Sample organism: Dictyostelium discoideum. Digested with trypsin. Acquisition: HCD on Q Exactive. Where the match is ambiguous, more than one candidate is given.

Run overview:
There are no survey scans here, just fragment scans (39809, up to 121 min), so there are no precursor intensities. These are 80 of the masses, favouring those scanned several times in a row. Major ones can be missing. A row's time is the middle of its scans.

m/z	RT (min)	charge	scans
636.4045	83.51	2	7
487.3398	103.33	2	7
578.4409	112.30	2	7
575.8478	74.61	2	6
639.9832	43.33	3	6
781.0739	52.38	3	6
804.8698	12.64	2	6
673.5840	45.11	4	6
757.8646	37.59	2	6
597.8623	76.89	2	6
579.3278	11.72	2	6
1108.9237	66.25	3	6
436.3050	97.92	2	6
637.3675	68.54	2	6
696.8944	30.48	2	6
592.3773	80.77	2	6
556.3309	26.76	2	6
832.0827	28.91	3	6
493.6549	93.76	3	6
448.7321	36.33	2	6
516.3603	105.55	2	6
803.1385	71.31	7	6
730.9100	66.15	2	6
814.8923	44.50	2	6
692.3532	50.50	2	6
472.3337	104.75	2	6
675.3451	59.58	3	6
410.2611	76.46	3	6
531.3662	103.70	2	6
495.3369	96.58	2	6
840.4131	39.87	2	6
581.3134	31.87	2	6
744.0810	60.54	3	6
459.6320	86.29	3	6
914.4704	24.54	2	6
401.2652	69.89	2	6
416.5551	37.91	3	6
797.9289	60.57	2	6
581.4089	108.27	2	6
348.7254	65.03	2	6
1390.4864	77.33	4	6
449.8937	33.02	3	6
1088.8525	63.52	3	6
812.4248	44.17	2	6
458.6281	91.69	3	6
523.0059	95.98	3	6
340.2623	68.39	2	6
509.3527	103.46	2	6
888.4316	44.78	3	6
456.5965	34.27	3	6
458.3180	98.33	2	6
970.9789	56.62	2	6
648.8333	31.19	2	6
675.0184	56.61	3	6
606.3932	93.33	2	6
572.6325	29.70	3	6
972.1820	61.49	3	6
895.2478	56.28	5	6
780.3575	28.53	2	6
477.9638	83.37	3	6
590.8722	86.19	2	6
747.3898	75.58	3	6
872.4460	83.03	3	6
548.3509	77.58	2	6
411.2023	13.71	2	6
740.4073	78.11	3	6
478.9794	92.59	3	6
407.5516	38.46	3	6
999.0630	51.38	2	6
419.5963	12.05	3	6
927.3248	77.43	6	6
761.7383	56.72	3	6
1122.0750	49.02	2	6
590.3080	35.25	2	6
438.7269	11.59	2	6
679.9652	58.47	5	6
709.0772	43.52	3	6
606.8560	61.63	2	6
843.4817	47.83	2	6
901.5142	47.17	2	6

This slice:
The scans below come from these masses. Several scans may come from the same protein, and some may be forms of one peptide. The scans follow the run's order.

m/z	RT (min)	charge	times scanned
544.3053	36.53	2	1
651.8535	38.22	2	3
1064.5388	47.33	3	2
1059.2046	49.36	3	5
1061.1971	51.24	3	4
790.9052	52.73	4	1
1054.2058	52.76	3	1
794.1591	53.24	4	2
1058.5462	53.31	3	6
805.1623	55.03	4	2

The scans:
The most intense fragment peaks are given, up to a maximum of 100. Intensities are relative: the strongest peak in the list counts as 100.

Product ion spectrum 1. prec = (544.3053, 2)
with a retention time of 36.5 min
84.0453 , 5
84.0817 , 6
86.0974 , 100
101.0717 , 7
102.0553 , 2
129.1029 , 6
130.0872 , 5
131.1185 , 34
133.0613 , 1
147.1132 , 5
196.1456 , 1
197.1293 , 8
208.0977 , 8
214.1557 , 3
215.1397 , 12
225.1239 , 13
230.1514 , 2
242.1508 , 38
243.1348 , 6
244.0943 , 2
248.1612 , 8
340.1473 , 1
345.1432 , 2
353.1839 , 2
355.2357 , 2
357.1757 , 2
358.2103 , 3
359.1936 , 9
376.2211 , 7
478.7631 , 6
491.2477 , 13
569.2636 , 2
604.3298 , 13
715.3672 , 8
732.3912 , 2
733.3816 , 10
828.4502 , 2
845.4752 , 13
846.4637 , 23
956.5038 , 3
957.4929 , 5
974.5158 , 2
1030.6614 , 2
Suggested sequence: LQLQ[+0.9840]LDQTK (very high)
Fragment ions:
84.0453	immonium Q-NH3
84.0817	immonium K-NH3
86.0974	immonium L/I
101.0717	immonium Q
129.1029	y1-H2O
130.0872	y1-NH3
147.1132	y1
214.1557	a2
215.1397	internal LQ[+0.9840]-CO
225.1239	b2-NH3
230.1514	y2-H2O
242.1508	b2
243.1348	internal LQ[+0.9840]
244.0943	internal DQ
248.1612	y2
345.1432	internal DQT
355.2357	b3
357.1757	internal LDQ
358.2103	y3-H2O
359.1936	y3-NH3
376.2211	y3
478.7631	y8-H2O^2
491.2477	y4
604.3298	y5
715.3672	y6-H2O
733.3816	y6
828.4502	y7-H2O
846.4637	y7
956.5038	y8-H2O
957.4929	y8-NH3
974.5158	y8

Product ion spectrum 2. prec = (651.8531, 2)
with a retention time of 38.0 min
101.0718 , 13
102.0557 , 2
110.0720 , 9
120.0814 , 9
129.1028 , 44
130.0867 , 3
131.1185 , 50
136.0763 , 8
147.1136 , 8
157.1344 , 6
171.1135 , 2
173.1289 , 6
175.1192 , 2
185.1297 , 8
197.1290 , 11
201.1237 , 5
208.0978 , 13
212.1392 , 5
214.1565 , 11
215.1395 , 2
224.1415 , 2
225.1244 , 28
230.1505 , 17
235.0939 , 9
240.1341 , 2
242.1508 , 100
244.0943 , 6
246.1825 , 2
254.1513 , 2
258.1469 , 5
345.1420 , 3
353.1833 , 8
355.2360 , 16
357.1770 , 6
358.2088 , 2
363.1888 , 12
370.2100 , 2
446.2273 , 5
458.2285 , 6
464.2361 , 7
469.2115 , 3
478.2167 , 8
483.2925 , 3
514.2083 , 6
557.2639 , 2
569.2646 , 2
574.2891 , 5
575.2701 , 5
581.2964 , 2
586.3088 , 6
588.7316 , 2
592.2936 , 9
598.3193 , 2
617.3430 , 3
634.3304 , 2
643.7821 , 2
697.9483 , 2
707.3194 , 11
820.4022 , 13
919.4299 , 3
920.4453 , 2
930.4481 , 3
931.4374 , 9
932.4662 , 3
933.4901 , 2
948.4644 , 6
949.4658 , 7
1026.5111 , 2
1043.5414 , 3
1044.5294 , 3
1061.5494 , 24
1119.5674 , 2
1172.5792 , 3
Relative to scan 1, this peptide measures about 215.10 Da heavier. The peaks in common include scan 1's b2 and b3. Shifted by that mass: scan 1's y6 to 948.4644 (y8 here), y7 to 1061.5494 (y9 here).
Suggested sequence: LQLQLDQTKTD (very high)
Fragment ions:
101.0718	immonium Q
212.1392	internal TK-H2O
214.1565	a2
224.1415	b2-H2O
225.1244	b2-NH3
230.1505	internal TK
235.0939	y2
242.1508	b2
244.0943	internal DQ
345.1420	internal DQT
355.2360	b3
357.1770	internal QLD
358.2088	internal QTK
363.1888	y3
370.2100	internal QLQ
446.2273	y4-H2O
458.2285	internal LDQT
464.2361	y4
483.2925	b4
574.2891	y5-H2O
575.2701	y5-NH3
586.3088	y10-H2O^2
592.2936	y5
707.3194	y6
820.4022	y7
930.4481	y8-H2O
931.4374	y8-NH3
948.4644	y8
949.4658	y8 iso1
1043.5414	y9-H2O
1044.5294	y9-NH3
1061.5494	y9
1172.5792	y10-NH3

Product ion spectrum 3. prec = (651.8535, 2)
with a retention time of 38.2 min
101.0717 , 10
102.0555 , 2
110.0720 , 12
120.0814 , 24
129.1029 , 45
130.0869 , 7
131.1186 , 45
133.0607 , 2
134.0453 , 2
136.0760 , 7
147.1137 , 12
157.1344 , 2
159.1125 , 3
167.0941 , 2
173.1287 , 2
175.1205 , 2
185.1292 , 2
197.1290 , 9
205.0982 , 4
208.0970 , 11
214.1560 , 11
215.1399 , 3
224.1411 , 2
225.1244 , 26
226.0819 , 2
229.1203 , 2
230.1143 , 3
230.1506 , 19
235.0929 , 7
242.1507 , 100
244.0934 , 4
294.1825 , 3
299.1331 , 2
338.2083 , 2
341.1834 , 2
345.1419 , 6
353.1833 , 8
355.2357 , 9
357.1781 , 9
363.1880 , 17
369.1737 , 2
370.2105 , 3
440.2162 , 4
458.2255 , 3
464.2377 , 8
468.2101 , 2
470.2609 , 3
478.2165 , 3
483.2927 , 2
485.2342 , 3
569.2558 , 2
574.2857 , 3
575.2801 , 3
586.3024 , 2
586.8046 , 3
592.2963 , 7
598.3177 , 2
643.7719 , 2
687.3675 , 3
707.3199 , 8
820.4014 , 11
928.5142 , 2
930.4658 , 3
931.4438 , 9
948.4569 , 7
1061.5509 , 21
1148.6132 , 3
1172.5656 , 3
The same precursor as scan 2 and at about the same time. Recurring here: scan 2's y2, y3, y4, y5, y6, y7, y8 and y9.
Suggested sequence: LQLQLDQTKTD (very high)
Fragment ions:
101.0717	immonium Q
134.0453	y1
214.1560	a2
224.1411	b2-H2O
225.1244	b2-NH3
229.1203	internal LD
230.1143	internal QT
230.1506	internal TK
235.0929	y2
242.1507	b2
244.0934	internal DQ
338.2083	b3-NH3
345.1419	internal DQT
355.2357	b3
357.1781	internal QLD
363.1880	y3
370.2105	internal QLQ
458.2255	internal LDQT
464.2377	y4
470.2609	internal LQLD
483.2927	b4
485.2342	internal QLDQ
574.2857	y5-H2O
586.3024	y10-H2O^2
586.8046	y10-H2O^2 iso1
592.2963	y5
707.3199	y6
820.4014	y7
930.4658	y8-H2O
931.4438	y8-NH3
948.4569	y8
1061.5509	y9

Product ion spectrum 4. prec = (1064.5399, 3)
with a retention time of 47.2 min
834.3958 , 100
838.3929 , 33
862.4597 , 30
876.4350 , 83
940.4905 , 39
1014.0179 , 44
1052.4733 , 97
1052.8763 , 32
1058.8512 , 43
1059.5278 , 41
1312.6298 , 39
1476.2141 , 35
Suggested sequence: IKELESSRPVETFPHEFLW[+31.9898]TEEVNSR (low)
Fragment ions:
834.3958	y7
838.3929	y13^2
940.4905	b16^2
1014.0179	b17^2
1052.4733	y8
1058.8512	parent-NH3^3
1312.6298	y10

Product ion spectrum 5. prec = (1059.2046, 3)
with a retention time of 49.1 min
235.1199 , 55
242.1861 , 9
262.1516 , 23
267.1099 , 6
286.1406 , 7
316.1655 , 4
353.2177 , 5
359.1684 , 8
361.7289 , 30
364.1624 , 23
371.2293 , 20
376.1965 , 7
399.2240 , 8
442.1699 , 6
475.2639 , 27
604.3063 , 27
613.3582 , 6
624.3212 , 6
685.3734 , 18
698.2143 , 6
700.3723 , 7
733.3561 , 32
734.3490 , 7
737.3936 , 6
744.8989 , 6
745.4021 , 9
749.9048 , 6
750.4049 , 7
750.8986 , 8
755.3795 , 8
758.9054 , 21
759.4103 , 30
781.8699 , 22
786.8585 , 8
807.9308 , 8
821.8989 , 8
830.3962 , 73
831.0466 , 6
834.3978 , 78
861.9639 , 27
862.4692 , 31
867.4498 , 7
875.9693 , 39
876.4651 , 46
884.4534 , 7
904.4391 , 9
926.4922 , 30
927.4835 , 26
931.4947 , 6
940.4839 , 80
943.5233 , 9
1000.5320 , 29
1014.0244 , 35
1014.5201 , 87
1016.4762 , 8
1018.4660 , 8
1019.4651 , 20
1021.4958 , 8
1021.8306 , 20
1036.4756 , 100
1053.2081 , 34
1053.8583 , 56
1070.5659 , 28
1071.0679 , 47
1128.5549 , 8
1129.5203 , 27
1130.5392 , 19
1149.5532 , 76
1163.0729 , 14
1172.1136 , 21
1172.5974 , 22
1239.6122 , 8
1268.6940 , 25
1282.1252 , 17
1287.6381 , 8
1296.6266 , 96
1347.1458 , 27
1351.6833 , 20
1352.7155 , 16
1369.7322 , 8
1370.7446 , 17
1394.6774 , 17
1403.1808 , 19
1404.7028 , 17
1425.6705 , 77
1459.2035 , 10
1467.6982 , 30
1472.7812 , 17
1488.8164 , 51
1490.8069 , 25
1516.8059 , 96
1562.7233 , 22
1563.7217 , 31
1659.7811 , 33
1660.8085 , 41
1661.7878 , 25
Suggested sequence: IKELESSRPVETFPHEFLW[+15.9949]TEEVNSR (high)
Fragment ions:
235.1199	internal PH
242.1861	b2
262.1516	y2
267.1099	internal HE
316.1655	internal LW[+15.9949]
353.2177	b3-H2O
359.1684	y3-NH3
364.1624	internal PHE
371.2293	b3
376.1965	y3
475.2639	y4
604.3063	y5
613.3582	b5
685.3734	b12^2
733.3561	y6
749.9048	b13-H2O^2
750.4049	b13-H2O^2 iso1
758.9054	b13^2
759.4103	b13^2 iso1
781.8699	y12^2
830.3962	y13^2
834.3978	y7
867.4498	b15-NH3^2
875.9693	b15^2
876.4651	b15^2 iso1
926.4922	b8-NH3
940.4839	b16^2
943.5233	b8
1014.0244	b17^2
1018.4660	y8-H2O
1036.4756	y8
1053.2081	parent-H2O^3
1070.5659	b18^2
1071.0679	b18^2 iso1
1149.5532	y9
1163.0729	b19-NH3^2
1268.6940	b11
1282.1252	y21^2
1296.6266	y10
1352.7155	b12-NH3
1369.7322	b12
1394.6774	y23-NH3^2
1403.1808	y23^2
1425.6705	y11
1459.2035	y24-NH3^2
1467.6982	y24^2
1488.8164	a13
1516.8059	b13
1562.7233	y12
1563.7217	y12 iso1
1659.7811	y13

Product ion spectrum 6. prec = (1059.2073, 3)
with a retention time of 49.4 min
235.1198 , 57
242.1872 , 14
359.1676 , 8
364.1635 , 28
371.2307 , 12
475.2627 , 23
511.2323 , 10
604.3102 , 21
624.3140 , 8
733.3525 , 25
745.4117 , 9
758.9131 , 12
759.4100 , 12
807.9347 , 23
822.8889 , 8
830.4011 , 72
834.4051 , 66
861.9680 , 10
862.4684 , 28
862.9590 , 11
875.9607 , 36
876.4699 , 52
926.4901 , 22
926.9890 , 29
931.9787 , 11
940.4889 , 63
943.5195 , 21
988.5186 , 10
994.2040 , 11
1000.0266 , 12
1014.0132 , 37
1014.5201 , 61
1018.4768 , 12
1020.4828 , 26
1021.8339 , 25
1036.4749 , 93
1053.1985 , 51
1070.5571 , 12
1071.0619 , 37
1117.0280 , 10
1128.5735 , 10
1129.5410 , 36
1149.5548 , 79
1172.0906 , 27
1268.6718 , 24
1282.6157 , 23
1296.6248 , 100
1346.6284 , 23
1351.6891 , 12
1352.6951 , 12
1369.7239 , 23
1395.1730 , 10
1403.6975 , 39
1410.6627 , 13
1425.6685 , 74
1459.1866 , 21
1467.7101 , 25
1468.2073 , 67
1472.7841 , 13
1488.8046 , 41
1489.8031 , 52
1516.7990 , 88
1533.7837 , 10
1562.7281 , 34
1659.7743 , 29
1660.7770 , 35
Same precursor as scan 5 and at about the same time. The peaks in common include scan 5's y8, y9, y10, y11, y12, y13, y13^2 and y24^2.
Suggested sequence: IKELESSRPVETFPHEFLW[+15.9949]TEEVNSR (high)
Fragment ions:
235.1198	internal PH
242.1872	b2
359.1676	y3-NH3
364.1635	internal PHE
371.2307	b3
475.2627	y4
511.2323	internal FPHE
604.3102	y5
624.3140	internal PHEFL
733.3525	y6
758.9131	b13^2
759.4100	b13^2 iso1
830.4011	y13^2
834.4051	y7
875.9607	b15^2
876.4699	b15^2 iso1
926.4901	b8-NH3
931.9787	b16-NH3^2
940.4889	b16^2
943.5195	b8
1014.0132	b17^2
1014.5201	b17^2 iso1
1018.4768	y8-H2O
1036.4749	y8
1053.1985	parent-H2O^3
1070.5571	b18^2
1117.0280	y18^2
1149.5548	y9
1268.6718	b11
1296.6248	y10
1346.6284	y22^2
1352.6951	b12-NH3
1369.7239	b12
1425.6685	y11
1459.1866	y24-NH3^2
1467.7101	y24^2
1468.2073	y24^2 iso1
1488.8046	a13
1489.8031	a13 iso1
1516.7990	b13
1562.7281	y12
1659.7743	y13
1660.7770	y13 iso1

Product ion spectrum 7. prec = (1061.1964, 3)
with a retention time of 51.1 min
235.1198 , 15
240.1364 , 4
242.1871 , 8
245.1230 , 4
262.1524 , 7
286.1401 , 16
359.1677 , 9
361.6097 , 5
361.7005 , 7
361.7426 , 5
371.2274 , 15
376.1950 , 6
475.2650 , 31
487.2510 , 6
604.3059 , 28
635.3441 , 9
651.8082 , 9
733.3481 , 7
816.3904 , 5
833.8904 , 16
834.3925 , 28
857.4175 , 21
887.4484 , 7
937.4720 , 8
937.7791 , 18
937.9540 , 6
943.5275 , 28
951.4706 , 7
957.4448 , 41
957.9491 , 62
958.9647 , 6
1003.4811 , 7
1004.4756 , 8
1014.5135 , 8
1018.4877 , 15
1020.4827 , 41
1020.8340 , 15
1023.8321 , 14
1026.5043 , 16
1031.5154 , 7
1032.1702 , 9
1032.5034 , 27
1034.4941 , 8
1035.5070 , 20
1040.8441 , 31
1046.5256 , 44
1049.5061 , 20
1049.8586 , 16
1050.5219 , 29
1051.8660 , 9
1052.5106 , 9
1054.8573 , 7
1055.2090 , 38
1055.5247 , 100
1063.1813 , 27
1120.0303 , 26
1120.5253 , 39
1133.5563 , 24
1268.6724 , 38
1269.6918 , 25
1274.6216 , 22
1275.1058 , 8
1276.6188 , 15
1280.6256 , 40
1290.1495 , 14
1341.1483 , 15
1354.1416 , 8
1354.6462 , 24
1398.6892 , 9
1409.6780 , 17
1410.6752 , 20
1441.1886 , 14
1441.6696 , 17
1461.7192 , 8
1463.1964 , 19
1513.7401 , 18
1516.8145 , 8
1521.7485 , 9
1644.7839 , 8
Against scan 6, the neutral mass is about 5.97 Da heavier. The peaks in common include that scan's b3, b8, b11, b13, y4, y5, y6 and y7. Moved by the same mass, divided by the ion's charge: that scan's y18^2 to 1120.0303.
Suggested sequence: IKELESSRPVETFPHEFLWTEEVNSR and a sodium ion in place of a proton (+21.982 Da), position not fixed by the fragments (high)
Fragment ions:
242.1871	b2
245.1230	y2-NH3
262.1524	y2
359.1677	y3-NH3
371.2274	b3
376.1950	y3
475.2650	y4
604.3059	y5
733.3481	y6
816.3904	y7-H2O
834.3925	y7
937.7791	y23^3
943.5275	b8
951.4706	b16^2
957.4448	y15^2
957.9491	y15^2 iso1
1020.4827	y8
1055.5247	parent-NH3^3
1120.0303	y18^2
1120.5253	y18^2 iso1
1133.5563	y9
1268.6724	b11
1276.6188	y21-NH3^2
1280.6256	y10
1354.1416	b22^2
1354.6462	b22^2 iso1
1516.8145	b13

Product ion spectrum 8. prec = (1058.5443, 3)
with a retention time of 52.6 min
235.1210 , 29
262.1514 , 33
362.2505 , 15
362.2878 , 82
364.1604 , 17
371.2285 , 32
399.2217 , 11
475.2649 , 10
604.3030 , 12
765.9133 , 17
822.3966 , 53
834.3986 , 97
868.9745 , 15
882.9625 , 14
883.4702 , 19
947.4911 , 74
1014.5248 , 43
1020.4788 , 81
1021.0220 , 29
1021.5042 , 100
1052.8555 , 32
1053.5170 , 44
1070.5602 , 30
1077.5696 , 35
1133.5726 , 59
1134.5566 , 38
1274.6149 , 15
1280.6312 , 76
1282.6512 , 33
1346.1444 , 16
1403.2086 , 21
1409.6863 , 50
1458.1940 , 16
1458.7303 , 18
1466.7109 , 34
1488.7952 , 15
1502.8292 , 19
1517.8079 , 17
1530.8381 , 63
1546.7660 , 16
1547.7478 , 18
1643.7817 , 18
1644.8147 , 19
Suggested sequence: IKELESSRPVE[+14.0157]TFPHEFLWTEEVNSR (very low); else IKELE[+14.0157]SSRPVETFPHEFLWTEEVNSR (very low)
These differ only in where the modification sits.
Fragment ions (first sequence):
235.1210	internal PH
262.1514	y2
364.1604	internal PHE
371.2285	b3
475.2649	y4
604.3030	y5
765.9133	b13^2
822.3966	y13^2
834.3986	y7
882.9625	b15^2
883.4702	b15^2 iso1
947.4911	b16^2
1020.4788	y8
1021.0220	b17^2
1052.8555	parent-NH3^3
1077.5696	b18^2
1133.5726	y9
1280.6312	y10
1409.6863	y11
1458.1940	y24-NH3^2
1466.7109	y24^2
1502.8292	a13
1530.8381	b13
1643.7817	y13

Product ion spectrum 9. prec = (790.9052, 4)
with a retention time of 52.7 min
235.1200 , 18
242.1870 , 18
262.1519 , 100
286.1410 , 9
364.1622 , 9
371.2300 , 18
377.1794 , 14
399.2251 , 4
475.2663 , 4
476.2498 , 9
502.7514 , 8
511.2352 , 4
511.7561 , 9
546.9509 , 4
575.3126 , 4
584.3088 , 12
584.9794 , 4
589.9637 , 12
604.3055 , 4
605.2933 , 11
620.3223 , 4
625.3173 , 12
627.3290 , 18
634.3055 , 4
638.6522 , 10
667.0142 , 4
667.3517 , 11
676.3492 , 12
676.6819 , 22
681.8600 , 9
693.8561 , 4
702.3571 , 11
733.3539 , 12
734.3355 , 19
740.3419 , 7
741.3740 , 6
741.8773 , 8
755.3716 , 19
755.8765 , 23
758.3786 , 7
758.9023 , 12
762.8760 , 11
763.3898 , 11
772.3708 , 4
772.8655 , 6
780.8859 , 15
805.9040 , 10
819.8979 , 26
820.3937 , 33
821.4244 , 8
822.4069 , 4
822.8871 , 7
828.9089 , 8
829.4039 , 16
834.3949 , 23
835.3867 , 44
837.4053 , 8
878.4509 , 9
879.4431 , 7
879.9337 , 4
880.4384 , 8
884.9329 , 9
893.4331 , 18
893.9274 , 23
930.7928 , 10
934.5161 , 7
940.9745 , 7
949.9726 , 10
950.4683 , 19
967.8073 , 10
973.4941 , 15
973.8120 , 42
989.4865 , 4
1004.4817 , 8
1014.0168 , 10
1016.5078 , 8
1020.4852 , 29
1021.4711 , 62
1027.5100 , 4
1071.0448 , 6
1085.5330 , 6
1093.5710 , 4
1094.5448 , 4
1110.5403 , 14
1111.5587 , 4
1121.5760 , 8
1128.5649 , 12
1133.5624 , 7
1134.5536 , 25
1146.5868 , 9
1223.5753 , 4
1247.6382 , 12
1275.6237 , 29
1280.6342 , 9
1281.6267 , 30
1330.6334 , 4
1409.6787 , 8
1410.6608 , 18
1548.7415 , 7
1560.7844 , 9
Relative to scan 5, this peptide measures about 15.00 Da lighter. The peaks in common include scan 5's b2, b3, b13^2, b17^2 and y2. Shifted by that mass, divided by the ion's charge: that scan's y8 to 1021.4711, y9 to 1134.5536, y10 to 1281.6267, y11 to 1410.6608, y13^2 to 822.8871.
Suggested sequence: IKELESSRPVETFPHEFLWTEEVN[+0.9840]SR (very high)
Fragment ions:
242.1870	b2
262.1519	y2
364.1622	internal PHE
371.2300	b3
377.1794	y3
476.2498	y4
511.2352	y8^2
584.3088	b15^3
605.2933	y5
627.3290	b16^3
676.3492	b17^3
676.6819	b17^3 iso1
734.3355	y6
758.9023	b13^2
822.8871	y13^2
835.3867	y7
930.7928	y23^3
973.8120	y24^3
1014.0168	b17^2
1016.5078	y25^3
1021.4711	y8
1134.5536	y9
1281.6267	y10
1330.6334	y22-NH3^2
1410.6608	y11

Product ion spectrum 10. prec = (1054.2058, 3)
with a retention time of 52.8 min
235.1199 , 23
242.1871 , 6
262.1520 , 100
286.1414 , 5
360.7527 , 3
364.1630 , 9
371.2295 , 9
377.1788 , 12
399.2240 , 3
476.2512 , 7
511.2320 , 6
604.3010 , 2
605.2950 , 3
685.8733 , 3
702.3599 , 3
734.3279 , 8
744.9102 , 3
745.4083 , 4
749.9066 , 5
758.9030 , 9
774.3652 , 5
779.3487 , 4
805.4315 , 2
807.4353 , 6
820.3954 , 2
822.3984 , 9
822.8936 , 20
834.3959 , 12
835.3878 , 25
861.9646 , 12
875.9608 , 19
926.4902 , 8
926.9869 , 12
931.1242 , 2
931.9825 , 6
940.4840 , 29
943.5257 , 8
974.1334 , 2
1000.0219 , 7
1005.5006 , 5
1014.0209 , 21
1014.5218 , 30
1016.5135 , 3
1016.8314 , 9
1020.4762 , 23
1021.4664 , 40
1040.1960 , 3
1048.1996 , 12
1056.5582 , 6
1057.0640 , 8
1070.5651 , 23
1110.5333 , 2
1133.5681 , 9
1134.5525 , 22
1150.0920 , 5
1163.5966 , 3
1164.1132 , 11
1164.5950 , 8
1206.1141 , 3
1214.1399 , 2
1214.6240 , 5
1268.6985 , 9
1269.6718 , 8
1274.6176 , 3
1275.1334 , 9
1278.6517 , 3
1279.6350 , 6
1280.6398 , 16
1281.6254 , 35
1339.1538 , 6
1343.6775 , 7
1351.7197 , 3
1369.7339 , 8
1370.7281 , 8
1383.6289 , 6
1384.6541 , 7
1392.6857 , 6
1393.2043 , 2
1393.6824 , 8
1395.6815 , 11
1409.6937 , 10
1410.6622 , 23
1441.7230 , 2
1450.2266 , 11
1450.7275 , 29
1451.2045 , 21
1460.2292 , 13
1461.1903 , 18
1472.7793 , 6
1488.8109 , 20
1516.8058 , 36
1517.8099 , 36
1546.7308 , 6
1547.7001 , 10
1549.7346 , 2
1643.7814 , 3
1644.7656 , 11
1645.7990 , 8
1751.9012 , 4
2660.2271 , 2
The same neutral mass as scan 9, in a different charge state and at about the same time. Recurring here: that scan's y6, y7, y8, y8^2, y9, y10, y11 and y13^2.
Suggested sequence: IKELESSRPVETFPHEFLWTEEVN[+0.9840]SR (very high)
Fragment ions:
235.1199	internal PH
242.1871	b2
262.1520	y2
364.1630	internal PHE
371.2295	b3
377.1788	y3
476.2512	y4
511.2320	y8^2
605.2950	y5
734.3279	y6
749.9066	b13-H2O^2
758.9030	b13^2
774.3652	y12^2
807.4353	b14^2
822.8936	y13^2
835.3878	y7
875.9608	b15^2
926.4902	b8-NH3
931.9825	b16-NH3^2
940.4840	b16^2
943.5257	b8
1005.5006	b17-NH3^2
1014.0209	b17^2
1014.5218	b17^2 iso1
1021.4664	y8
1048.1996	parent-H2O^3
1070.5651	b18^2
1134.5525	y9
1163.5966	b19^2
1214.1399	b20^2
1268.6985	b11
1274.6176	y21^2
1278.6517	b21^2
1281.6254	y10
1339.1538	y22^2
1351.7197	b12-H2O
1369.7339	b12
1370.7281	b12 iso1
1392.6857	b23^2
1395.6815	y23^2
1410.6622	y11
1441.7230	b24-NH3^2
1450.2266	b24^2
1450.7275	b24^2 iso1
1451.2045	y24-H2O^2
1460.2292	y24^2
1488.8109	a13
1516.8058	b13
1517.8099	b13 iso1
1547.7001	y12
1644.7656	y13
2660.2271	y22-NH3

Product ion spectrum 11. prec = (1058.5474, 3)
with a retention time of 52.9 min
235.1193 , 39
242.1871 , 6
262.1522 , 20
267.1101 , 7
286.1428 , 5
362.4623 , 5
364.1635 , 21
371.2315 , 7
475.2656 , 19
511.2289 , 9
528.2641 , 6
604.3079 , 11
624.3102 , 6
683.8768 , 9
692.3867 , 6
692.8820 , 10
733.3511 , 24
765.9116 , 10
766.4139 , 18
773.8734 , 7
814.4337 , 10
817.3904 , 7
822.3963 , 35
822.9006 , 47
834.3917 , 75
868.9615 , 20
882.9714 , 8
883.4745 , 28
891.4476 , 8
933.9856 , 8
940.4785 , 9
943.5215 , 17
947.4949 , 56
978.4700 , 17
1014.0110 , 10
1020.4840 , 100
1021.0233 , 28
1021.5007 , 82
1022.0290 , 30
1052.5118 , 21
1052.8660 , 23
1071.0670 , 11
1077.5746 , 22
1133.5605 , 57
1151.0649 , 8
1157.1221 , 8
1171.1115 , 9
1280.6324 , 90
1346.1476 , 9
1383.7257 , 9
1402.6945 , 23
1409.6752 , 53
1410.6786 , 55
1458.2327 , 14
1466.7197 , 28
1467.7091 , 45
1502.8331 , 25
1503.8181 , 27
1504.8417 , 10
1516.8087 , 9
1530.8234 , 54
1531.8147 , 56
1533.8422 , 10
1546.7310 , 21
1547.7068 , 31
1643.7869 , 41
Compared with scan 5, the neutral mass is about 1.97 Da lighter. Shared peaks include that scan's b2, b3, b8, y2, y4, y5, y6 and y7. Shifted by that mass, divided by the ion's charge: that scan's y24^2 to 1466.7197.
Suggested sequence: IKELESSRPVE[+14.0157]TFPHEFLWTEEVNSR (moderate); else IKELE[+14.0157]SSRPVETFPHEFLWTEEVNSR (very low)
These differ only in where the modification sits.
Fragment ions (first sequence):
235.1193	internal PH
242.1871	b2
262.1522	y2
267.1101	internal HE
364.1635	internal PHE
371.2315	b3
475.2656	y4
511.2289	internal FPHE
604.3079	y5
683.8768	b12-NH3^2
692.3867	b12^2
692.8820	b12^2 iso1
733.3511	y6
765.9116	b13^2
766.4139	b13^2 iso1
773.8734	y12^2
814.4337	b14^2
822.3963	y13^2
822.9006	y13^2 iso1
834.3917	y7
882.9714	b15^2
943.5215	b8
947.4949	b16^2
1020.4840	y8
1021.0233	b17^2
1052.8660	parent-NH3^3
1077.5746	b18^2
1133.5605	y9
1280.6324	y10
1409.6752	y11
1410.6786	y11 iso1
1466.7197	y24^2
1502.8331	a13
1530.8234	b13
1531.8147	b13 iso1
1546.7310	y12
1643.7869	y13

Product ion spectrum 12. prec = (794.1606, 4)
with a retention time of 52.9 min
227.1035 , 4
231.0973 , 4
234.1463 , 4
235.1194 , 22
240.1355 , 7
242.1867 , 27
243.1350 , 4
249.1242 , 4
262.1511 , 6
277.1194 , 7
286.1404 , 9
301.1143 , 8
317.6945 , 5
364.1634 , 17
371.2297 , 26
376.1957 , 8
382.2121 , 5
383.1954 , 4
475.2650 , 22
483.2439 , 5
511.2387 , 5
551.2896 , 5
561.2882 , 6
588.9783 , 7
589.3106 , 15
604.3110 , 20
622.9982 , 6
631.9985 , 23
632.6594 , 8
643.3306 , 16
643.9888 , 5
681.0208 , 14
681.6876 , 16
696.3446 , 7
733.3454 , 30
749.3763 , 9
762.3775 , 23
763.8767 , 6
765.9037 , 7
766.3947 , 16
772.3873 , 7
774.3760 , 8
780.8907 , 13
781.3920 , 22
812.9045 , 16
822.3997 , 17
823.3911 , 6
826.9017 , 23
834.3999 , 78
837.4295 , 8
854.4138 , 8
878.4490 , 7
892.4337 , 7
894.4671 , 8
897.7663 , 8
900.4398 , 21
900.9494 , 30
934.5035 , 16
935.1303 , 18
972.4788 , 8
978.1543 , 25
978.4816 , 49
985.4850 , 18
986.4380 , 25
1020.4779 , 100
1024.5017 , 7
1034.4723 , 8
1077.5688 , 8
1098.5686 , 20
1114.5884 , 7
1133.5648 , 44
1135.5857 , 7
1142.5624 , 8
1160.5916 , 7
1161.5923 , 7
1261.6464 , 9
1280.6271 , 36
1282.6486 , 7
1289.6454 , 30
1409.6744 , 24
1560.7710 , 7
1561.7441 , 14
Suggested sequence: IKELE[+14.0157]SSRPVETFPHEFLWTEEVNSR (very low); else IKELESSRPVE[+14.0157]TFPHEFLWTEEVNSR (very low); else IKELESSR[+14.0157]PVETFPHEFLWTEEVNSR (very low)
These differ only in where the modification sits.
Fragment ions (first sequence):
231.0973	internal E[+14.0157]S
234.1463	b4-NH3^2
235.1194	internal PH
242.1867	b2
243.1350	internal EL
249.1242	internal TF
262.1511	y2
277.1194	internal EF
364.1634	internal PHE
371.2297	b3
376.1957	y3
475.2650	y4
588.9783	b15^3
604.3110	y5
631.9985	b16^3
681.0208	b17^3
696.3446	y11-H2O^2
733.3454	y6
765.9037	b13^2
822.3997	y13^2
834.3999	y7
900.4398	b22^3
935.1303	y23^3
978.1543	y24^3
978.4816	y24^3 iso1
1020.4779	y8
1077.5688	b18^2
1133.5648	y9
1161.5923	b19-H2O^2
1280.6271	y10
1409.6744	y11

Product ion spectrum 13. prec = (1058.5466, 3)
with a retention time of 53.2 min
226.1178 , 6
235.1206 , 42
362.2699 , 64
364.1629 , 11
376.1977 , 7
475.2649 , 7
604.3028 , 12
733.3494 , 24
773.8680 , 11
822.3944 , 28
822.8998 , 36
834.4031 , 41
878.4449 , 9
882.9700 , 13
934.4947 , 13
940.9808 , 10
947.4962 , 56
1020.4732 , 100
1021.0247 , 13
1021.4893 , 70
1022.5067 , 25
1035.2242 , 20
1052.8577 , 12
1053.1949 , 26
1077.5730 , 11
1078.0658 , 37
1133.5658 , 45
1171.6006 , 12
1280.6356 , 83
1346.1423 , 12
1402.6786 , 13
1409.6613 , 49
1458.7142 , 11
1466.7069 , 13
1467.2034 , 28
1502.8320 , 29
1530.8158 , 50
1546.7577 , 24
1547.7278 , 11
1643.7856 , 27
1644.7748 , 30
Suggested sequence: IKELESSRPVE[+14.0157]TFPHEFLWTEEVNSR (very low); else IKE[+14.0157]LESSRPVETFPHEFLWTEEVNSR (very low); else IKELE[+14.0157]SSRPVETFPHEFLWTEEVNSR (very low)
These differ only in where the modification sits.
Fragment ions (first sequence):
235.1206	internal PH
364.1629	internal PHE
376.1977	y3
475.2649	y4
604.3028	y5
733.3494	y6
773.8680	y12^2
822.3944	y13^2
822.8998	y13^2 iso1
834.4031	y7
882.9700	b15^2
947.4962	b16^2
1020.4732	y8
1021.0247	b17^2
1052.8577	parent-NH3^3
1053.1949	parent-NH3^3 iso1
1077.5730	b18^2
1133.5658	y9
1280.6356	y10
1409.6613	y11
1466.7069	y24^2
1467.2034	y24^2 iso1
1502.8320	a13
1530.8158	b13
1546.7577	y12
1643.7856	y13

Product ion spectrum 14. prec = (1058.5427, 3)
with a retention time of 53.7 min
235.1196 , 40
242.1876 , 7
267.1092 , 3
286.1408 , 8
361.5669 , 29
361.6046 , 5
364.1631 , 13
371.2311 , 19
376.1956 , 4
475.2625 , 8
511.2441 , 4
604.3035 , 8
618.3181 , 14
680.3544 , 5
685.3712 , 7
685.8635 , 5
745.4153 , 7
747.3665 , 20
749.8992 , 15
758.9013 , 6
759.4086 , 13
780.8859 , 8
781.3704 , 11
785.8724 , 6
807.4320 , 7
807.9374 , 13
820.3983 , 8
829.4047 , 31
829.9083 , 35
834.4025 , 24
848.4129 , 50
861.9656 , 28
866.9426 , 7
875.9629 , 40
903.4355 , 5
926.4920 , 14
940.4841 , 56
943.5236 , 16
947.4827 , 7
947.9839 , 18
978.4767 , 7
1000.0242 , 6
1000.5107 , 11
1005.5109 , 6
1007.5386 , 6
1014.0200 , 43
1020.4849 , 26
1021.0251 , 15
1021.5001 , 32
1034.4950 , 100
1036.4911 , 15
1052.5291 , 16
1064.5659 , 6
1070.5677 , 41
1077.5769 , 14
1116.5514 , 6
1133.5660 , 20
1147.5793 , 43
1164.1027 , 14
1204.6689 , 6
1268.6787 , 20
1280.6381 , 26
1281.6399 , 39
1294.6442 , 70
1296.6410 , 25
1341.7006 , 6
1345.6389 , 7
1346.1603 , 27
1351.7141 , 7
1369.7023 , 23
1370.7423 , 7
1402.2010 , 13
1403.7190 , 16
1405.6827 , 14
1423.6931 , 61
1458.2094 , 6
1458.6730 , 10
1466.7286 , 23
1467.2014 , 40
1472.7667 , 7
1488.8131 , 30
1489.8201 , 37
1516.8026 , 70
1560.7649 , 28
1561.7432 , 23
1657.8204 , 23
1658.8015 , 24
Suggested sequence: IKELESSRPVETFPHEFLWTEE[+14.0157]VNSR (low); else IKELESSRPVETFPHEFLWTE[+14.0157]EVNSR (low)
These differ only in where the modification sits.
Fragment ions (first sequence):
235.1196	internal PH
242.1876	b2
267.1092	internal HE
364.1631	internal PHE
371.2311	b3
376.1956	y3
475.2625	y4
618.3181	y5
685.3712	b12^2
747.3665	y6
749.8992	b13-H2O^2
758.9013	b13^2
780.8859	y12^2
807.4320	b14^2
820.3983	y13-H2O^2
829.4047	y13^2
829.9083	y13^2 iso1
848.4129	y7
875.9629	b15^2
926.4920	b8-NH3
940.4841	b16^2
943.5236	b8
1005.5109	b17-NH3^2
1014.0200	b17^2
1034.4950	y8
1052.5291	parent-H2O^3
1070.5677	b18^2
1147.5793	y9
1268.6787	b11
1294.6442	y10
1345.6389	y22^2
1351.7141	b12-H2O
1402.2010	y23^2
1405.6827	y11-H2O
1423.6931	y11
1458.2094	y24-NH3^2
1466.7286	y24^2
1488.8131	a13
1489.8201	a13 iso1
1516.8026	b13
1560.7649	y12
1657.8204	y13

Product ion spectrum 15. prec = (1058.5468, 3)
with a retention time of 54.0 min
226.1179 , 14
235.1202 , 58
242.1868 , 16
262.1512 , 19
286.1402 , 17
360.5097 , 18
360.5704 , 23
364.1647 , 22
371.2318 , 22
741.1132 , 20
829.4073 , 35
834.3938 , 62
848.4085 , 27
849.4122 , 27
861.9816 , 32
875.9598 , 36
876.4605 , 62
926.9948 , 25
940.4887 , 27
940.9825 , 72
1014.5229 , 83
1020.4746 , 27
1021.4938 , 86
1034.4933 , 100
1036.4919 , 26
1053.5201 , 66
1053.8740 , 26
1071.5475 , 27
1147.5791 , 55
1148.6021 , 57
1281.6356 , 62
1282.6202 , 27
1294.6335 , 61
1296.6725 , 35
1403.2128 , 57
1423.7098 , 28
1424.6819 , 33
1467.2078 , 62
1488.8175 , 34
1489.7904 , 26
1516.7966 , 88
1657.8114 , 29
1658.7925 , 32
Suggested sequence: IKELESSRPVETFPHEFLWTE[+14.0157]EVNSR (very low); else IKELESSRPVETFPHEFLWTEE[+14.0157]VNSR (very low)
These differ only in where the modification sits.
Fragment ions (first sequence):
242.1868	b2
262.1512	y2
364.1647	internal PHE
371.2318	b3
829.4073	y13^2
848.4085	y7
849.4122	y7 iso1
875.9598	b15^2
876.4605	b15^2 iso1
940.4887	b16^2
1034.4933	y8
1147.5791	y9
1294.6335	y10
1423.7098	y11
1488.8175	a13
1516.7966	b13
1657.8114	y13

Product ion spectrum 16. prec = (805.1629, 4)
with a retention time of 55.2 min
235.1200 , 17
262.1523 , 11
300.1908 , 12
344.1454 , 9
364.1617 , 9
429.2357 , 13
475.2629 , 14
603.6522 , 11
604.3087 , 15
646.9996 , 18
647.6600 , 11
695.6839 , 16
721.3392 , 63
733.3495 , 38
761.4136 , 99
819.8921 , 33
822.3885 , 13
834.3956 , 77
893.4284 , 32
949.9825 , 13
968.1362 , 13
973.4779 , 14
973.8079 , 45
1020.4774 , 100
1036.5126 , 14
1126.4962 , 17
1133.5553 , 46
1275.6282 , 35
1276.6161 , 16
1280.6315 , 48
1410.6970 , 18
Suggested sequence: IK[+58.0055]ELESSRPVETFPHEFLWTEEVNSR (low)
Fragment ions:
235.1200	internal PH
262.1523	y2
300.1908	b2
364.1617	internal PHE
429.2357	b3
475.2629	y4
603.6522	b15^3
604.3087	y5
695.6839	b17^3
733.3495	y6
822.3885	y13^2
834.3956	y7
973.4779	y24^3
973.8079	y24^3 iso1
1020.4774	y8
1133.5553	y9
1280.6315	y10
1410.6970	b12-NH3

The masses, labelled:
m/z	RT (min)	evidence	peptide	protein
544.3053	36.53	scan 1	LQLQ[+0.9840]LDQTK	DDB_G0275795
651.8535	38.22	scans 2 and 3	LQLQLDQTKTD	DDB_G0275795
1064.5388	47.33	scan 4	IKELESSRPVETFPHEFLW[+31.9898]TEEVNSR (only a guess)	DDB_G0275795, if the peptide is right
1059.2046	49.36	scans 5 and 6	IKELESSRPVETFPHEFLW[+15.9949]TEEVNSR	DDB_G0275795
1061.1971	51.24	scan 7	IKELESSRPVETFPHEFLWTEEVNSR plus a sodium ion in place of a proton (+21.982 Da), site not determined	DDB_G0275795
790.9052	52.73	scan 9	IKELESSRPVETFPHEFLWTEEVN[+0.9840]SR	DDB_G0275795
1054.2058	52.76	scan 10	IKELESSRPVETFPHEFLWTEEVN[+0.9840]SR	DDB_G0275795
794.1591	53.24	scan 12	IKELE[+14.0157]SSRPVETFPHEFLWTEEVNSR (only a guess)	DDB_G0275795, if the peptide is right
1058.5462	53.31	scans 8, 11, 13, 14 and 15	IKELESSRPVE[+14.0157]TFPHEFLWTEEVNSR (uncertain)	DDB_G0275795, if the peptide is right
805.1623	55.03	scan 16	IK[+58.0055]ELESSRPVETFPHEFLWTEEVNSR (only a guess)	DDB_G0275795, if the peptide is right

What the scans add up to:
- Scans 1, 2, 3, 5, 6, 7, 9, 10 and 14: 3 peptides of PH domain-containing protein DDB_G0275795 (DDB_G0275795, Q1ZXL0). These scans cover residues 518-528 and 568-593 of its 808 residues. Scans 4, 8, 11, 12, 13, 15 and 16 may belong here too.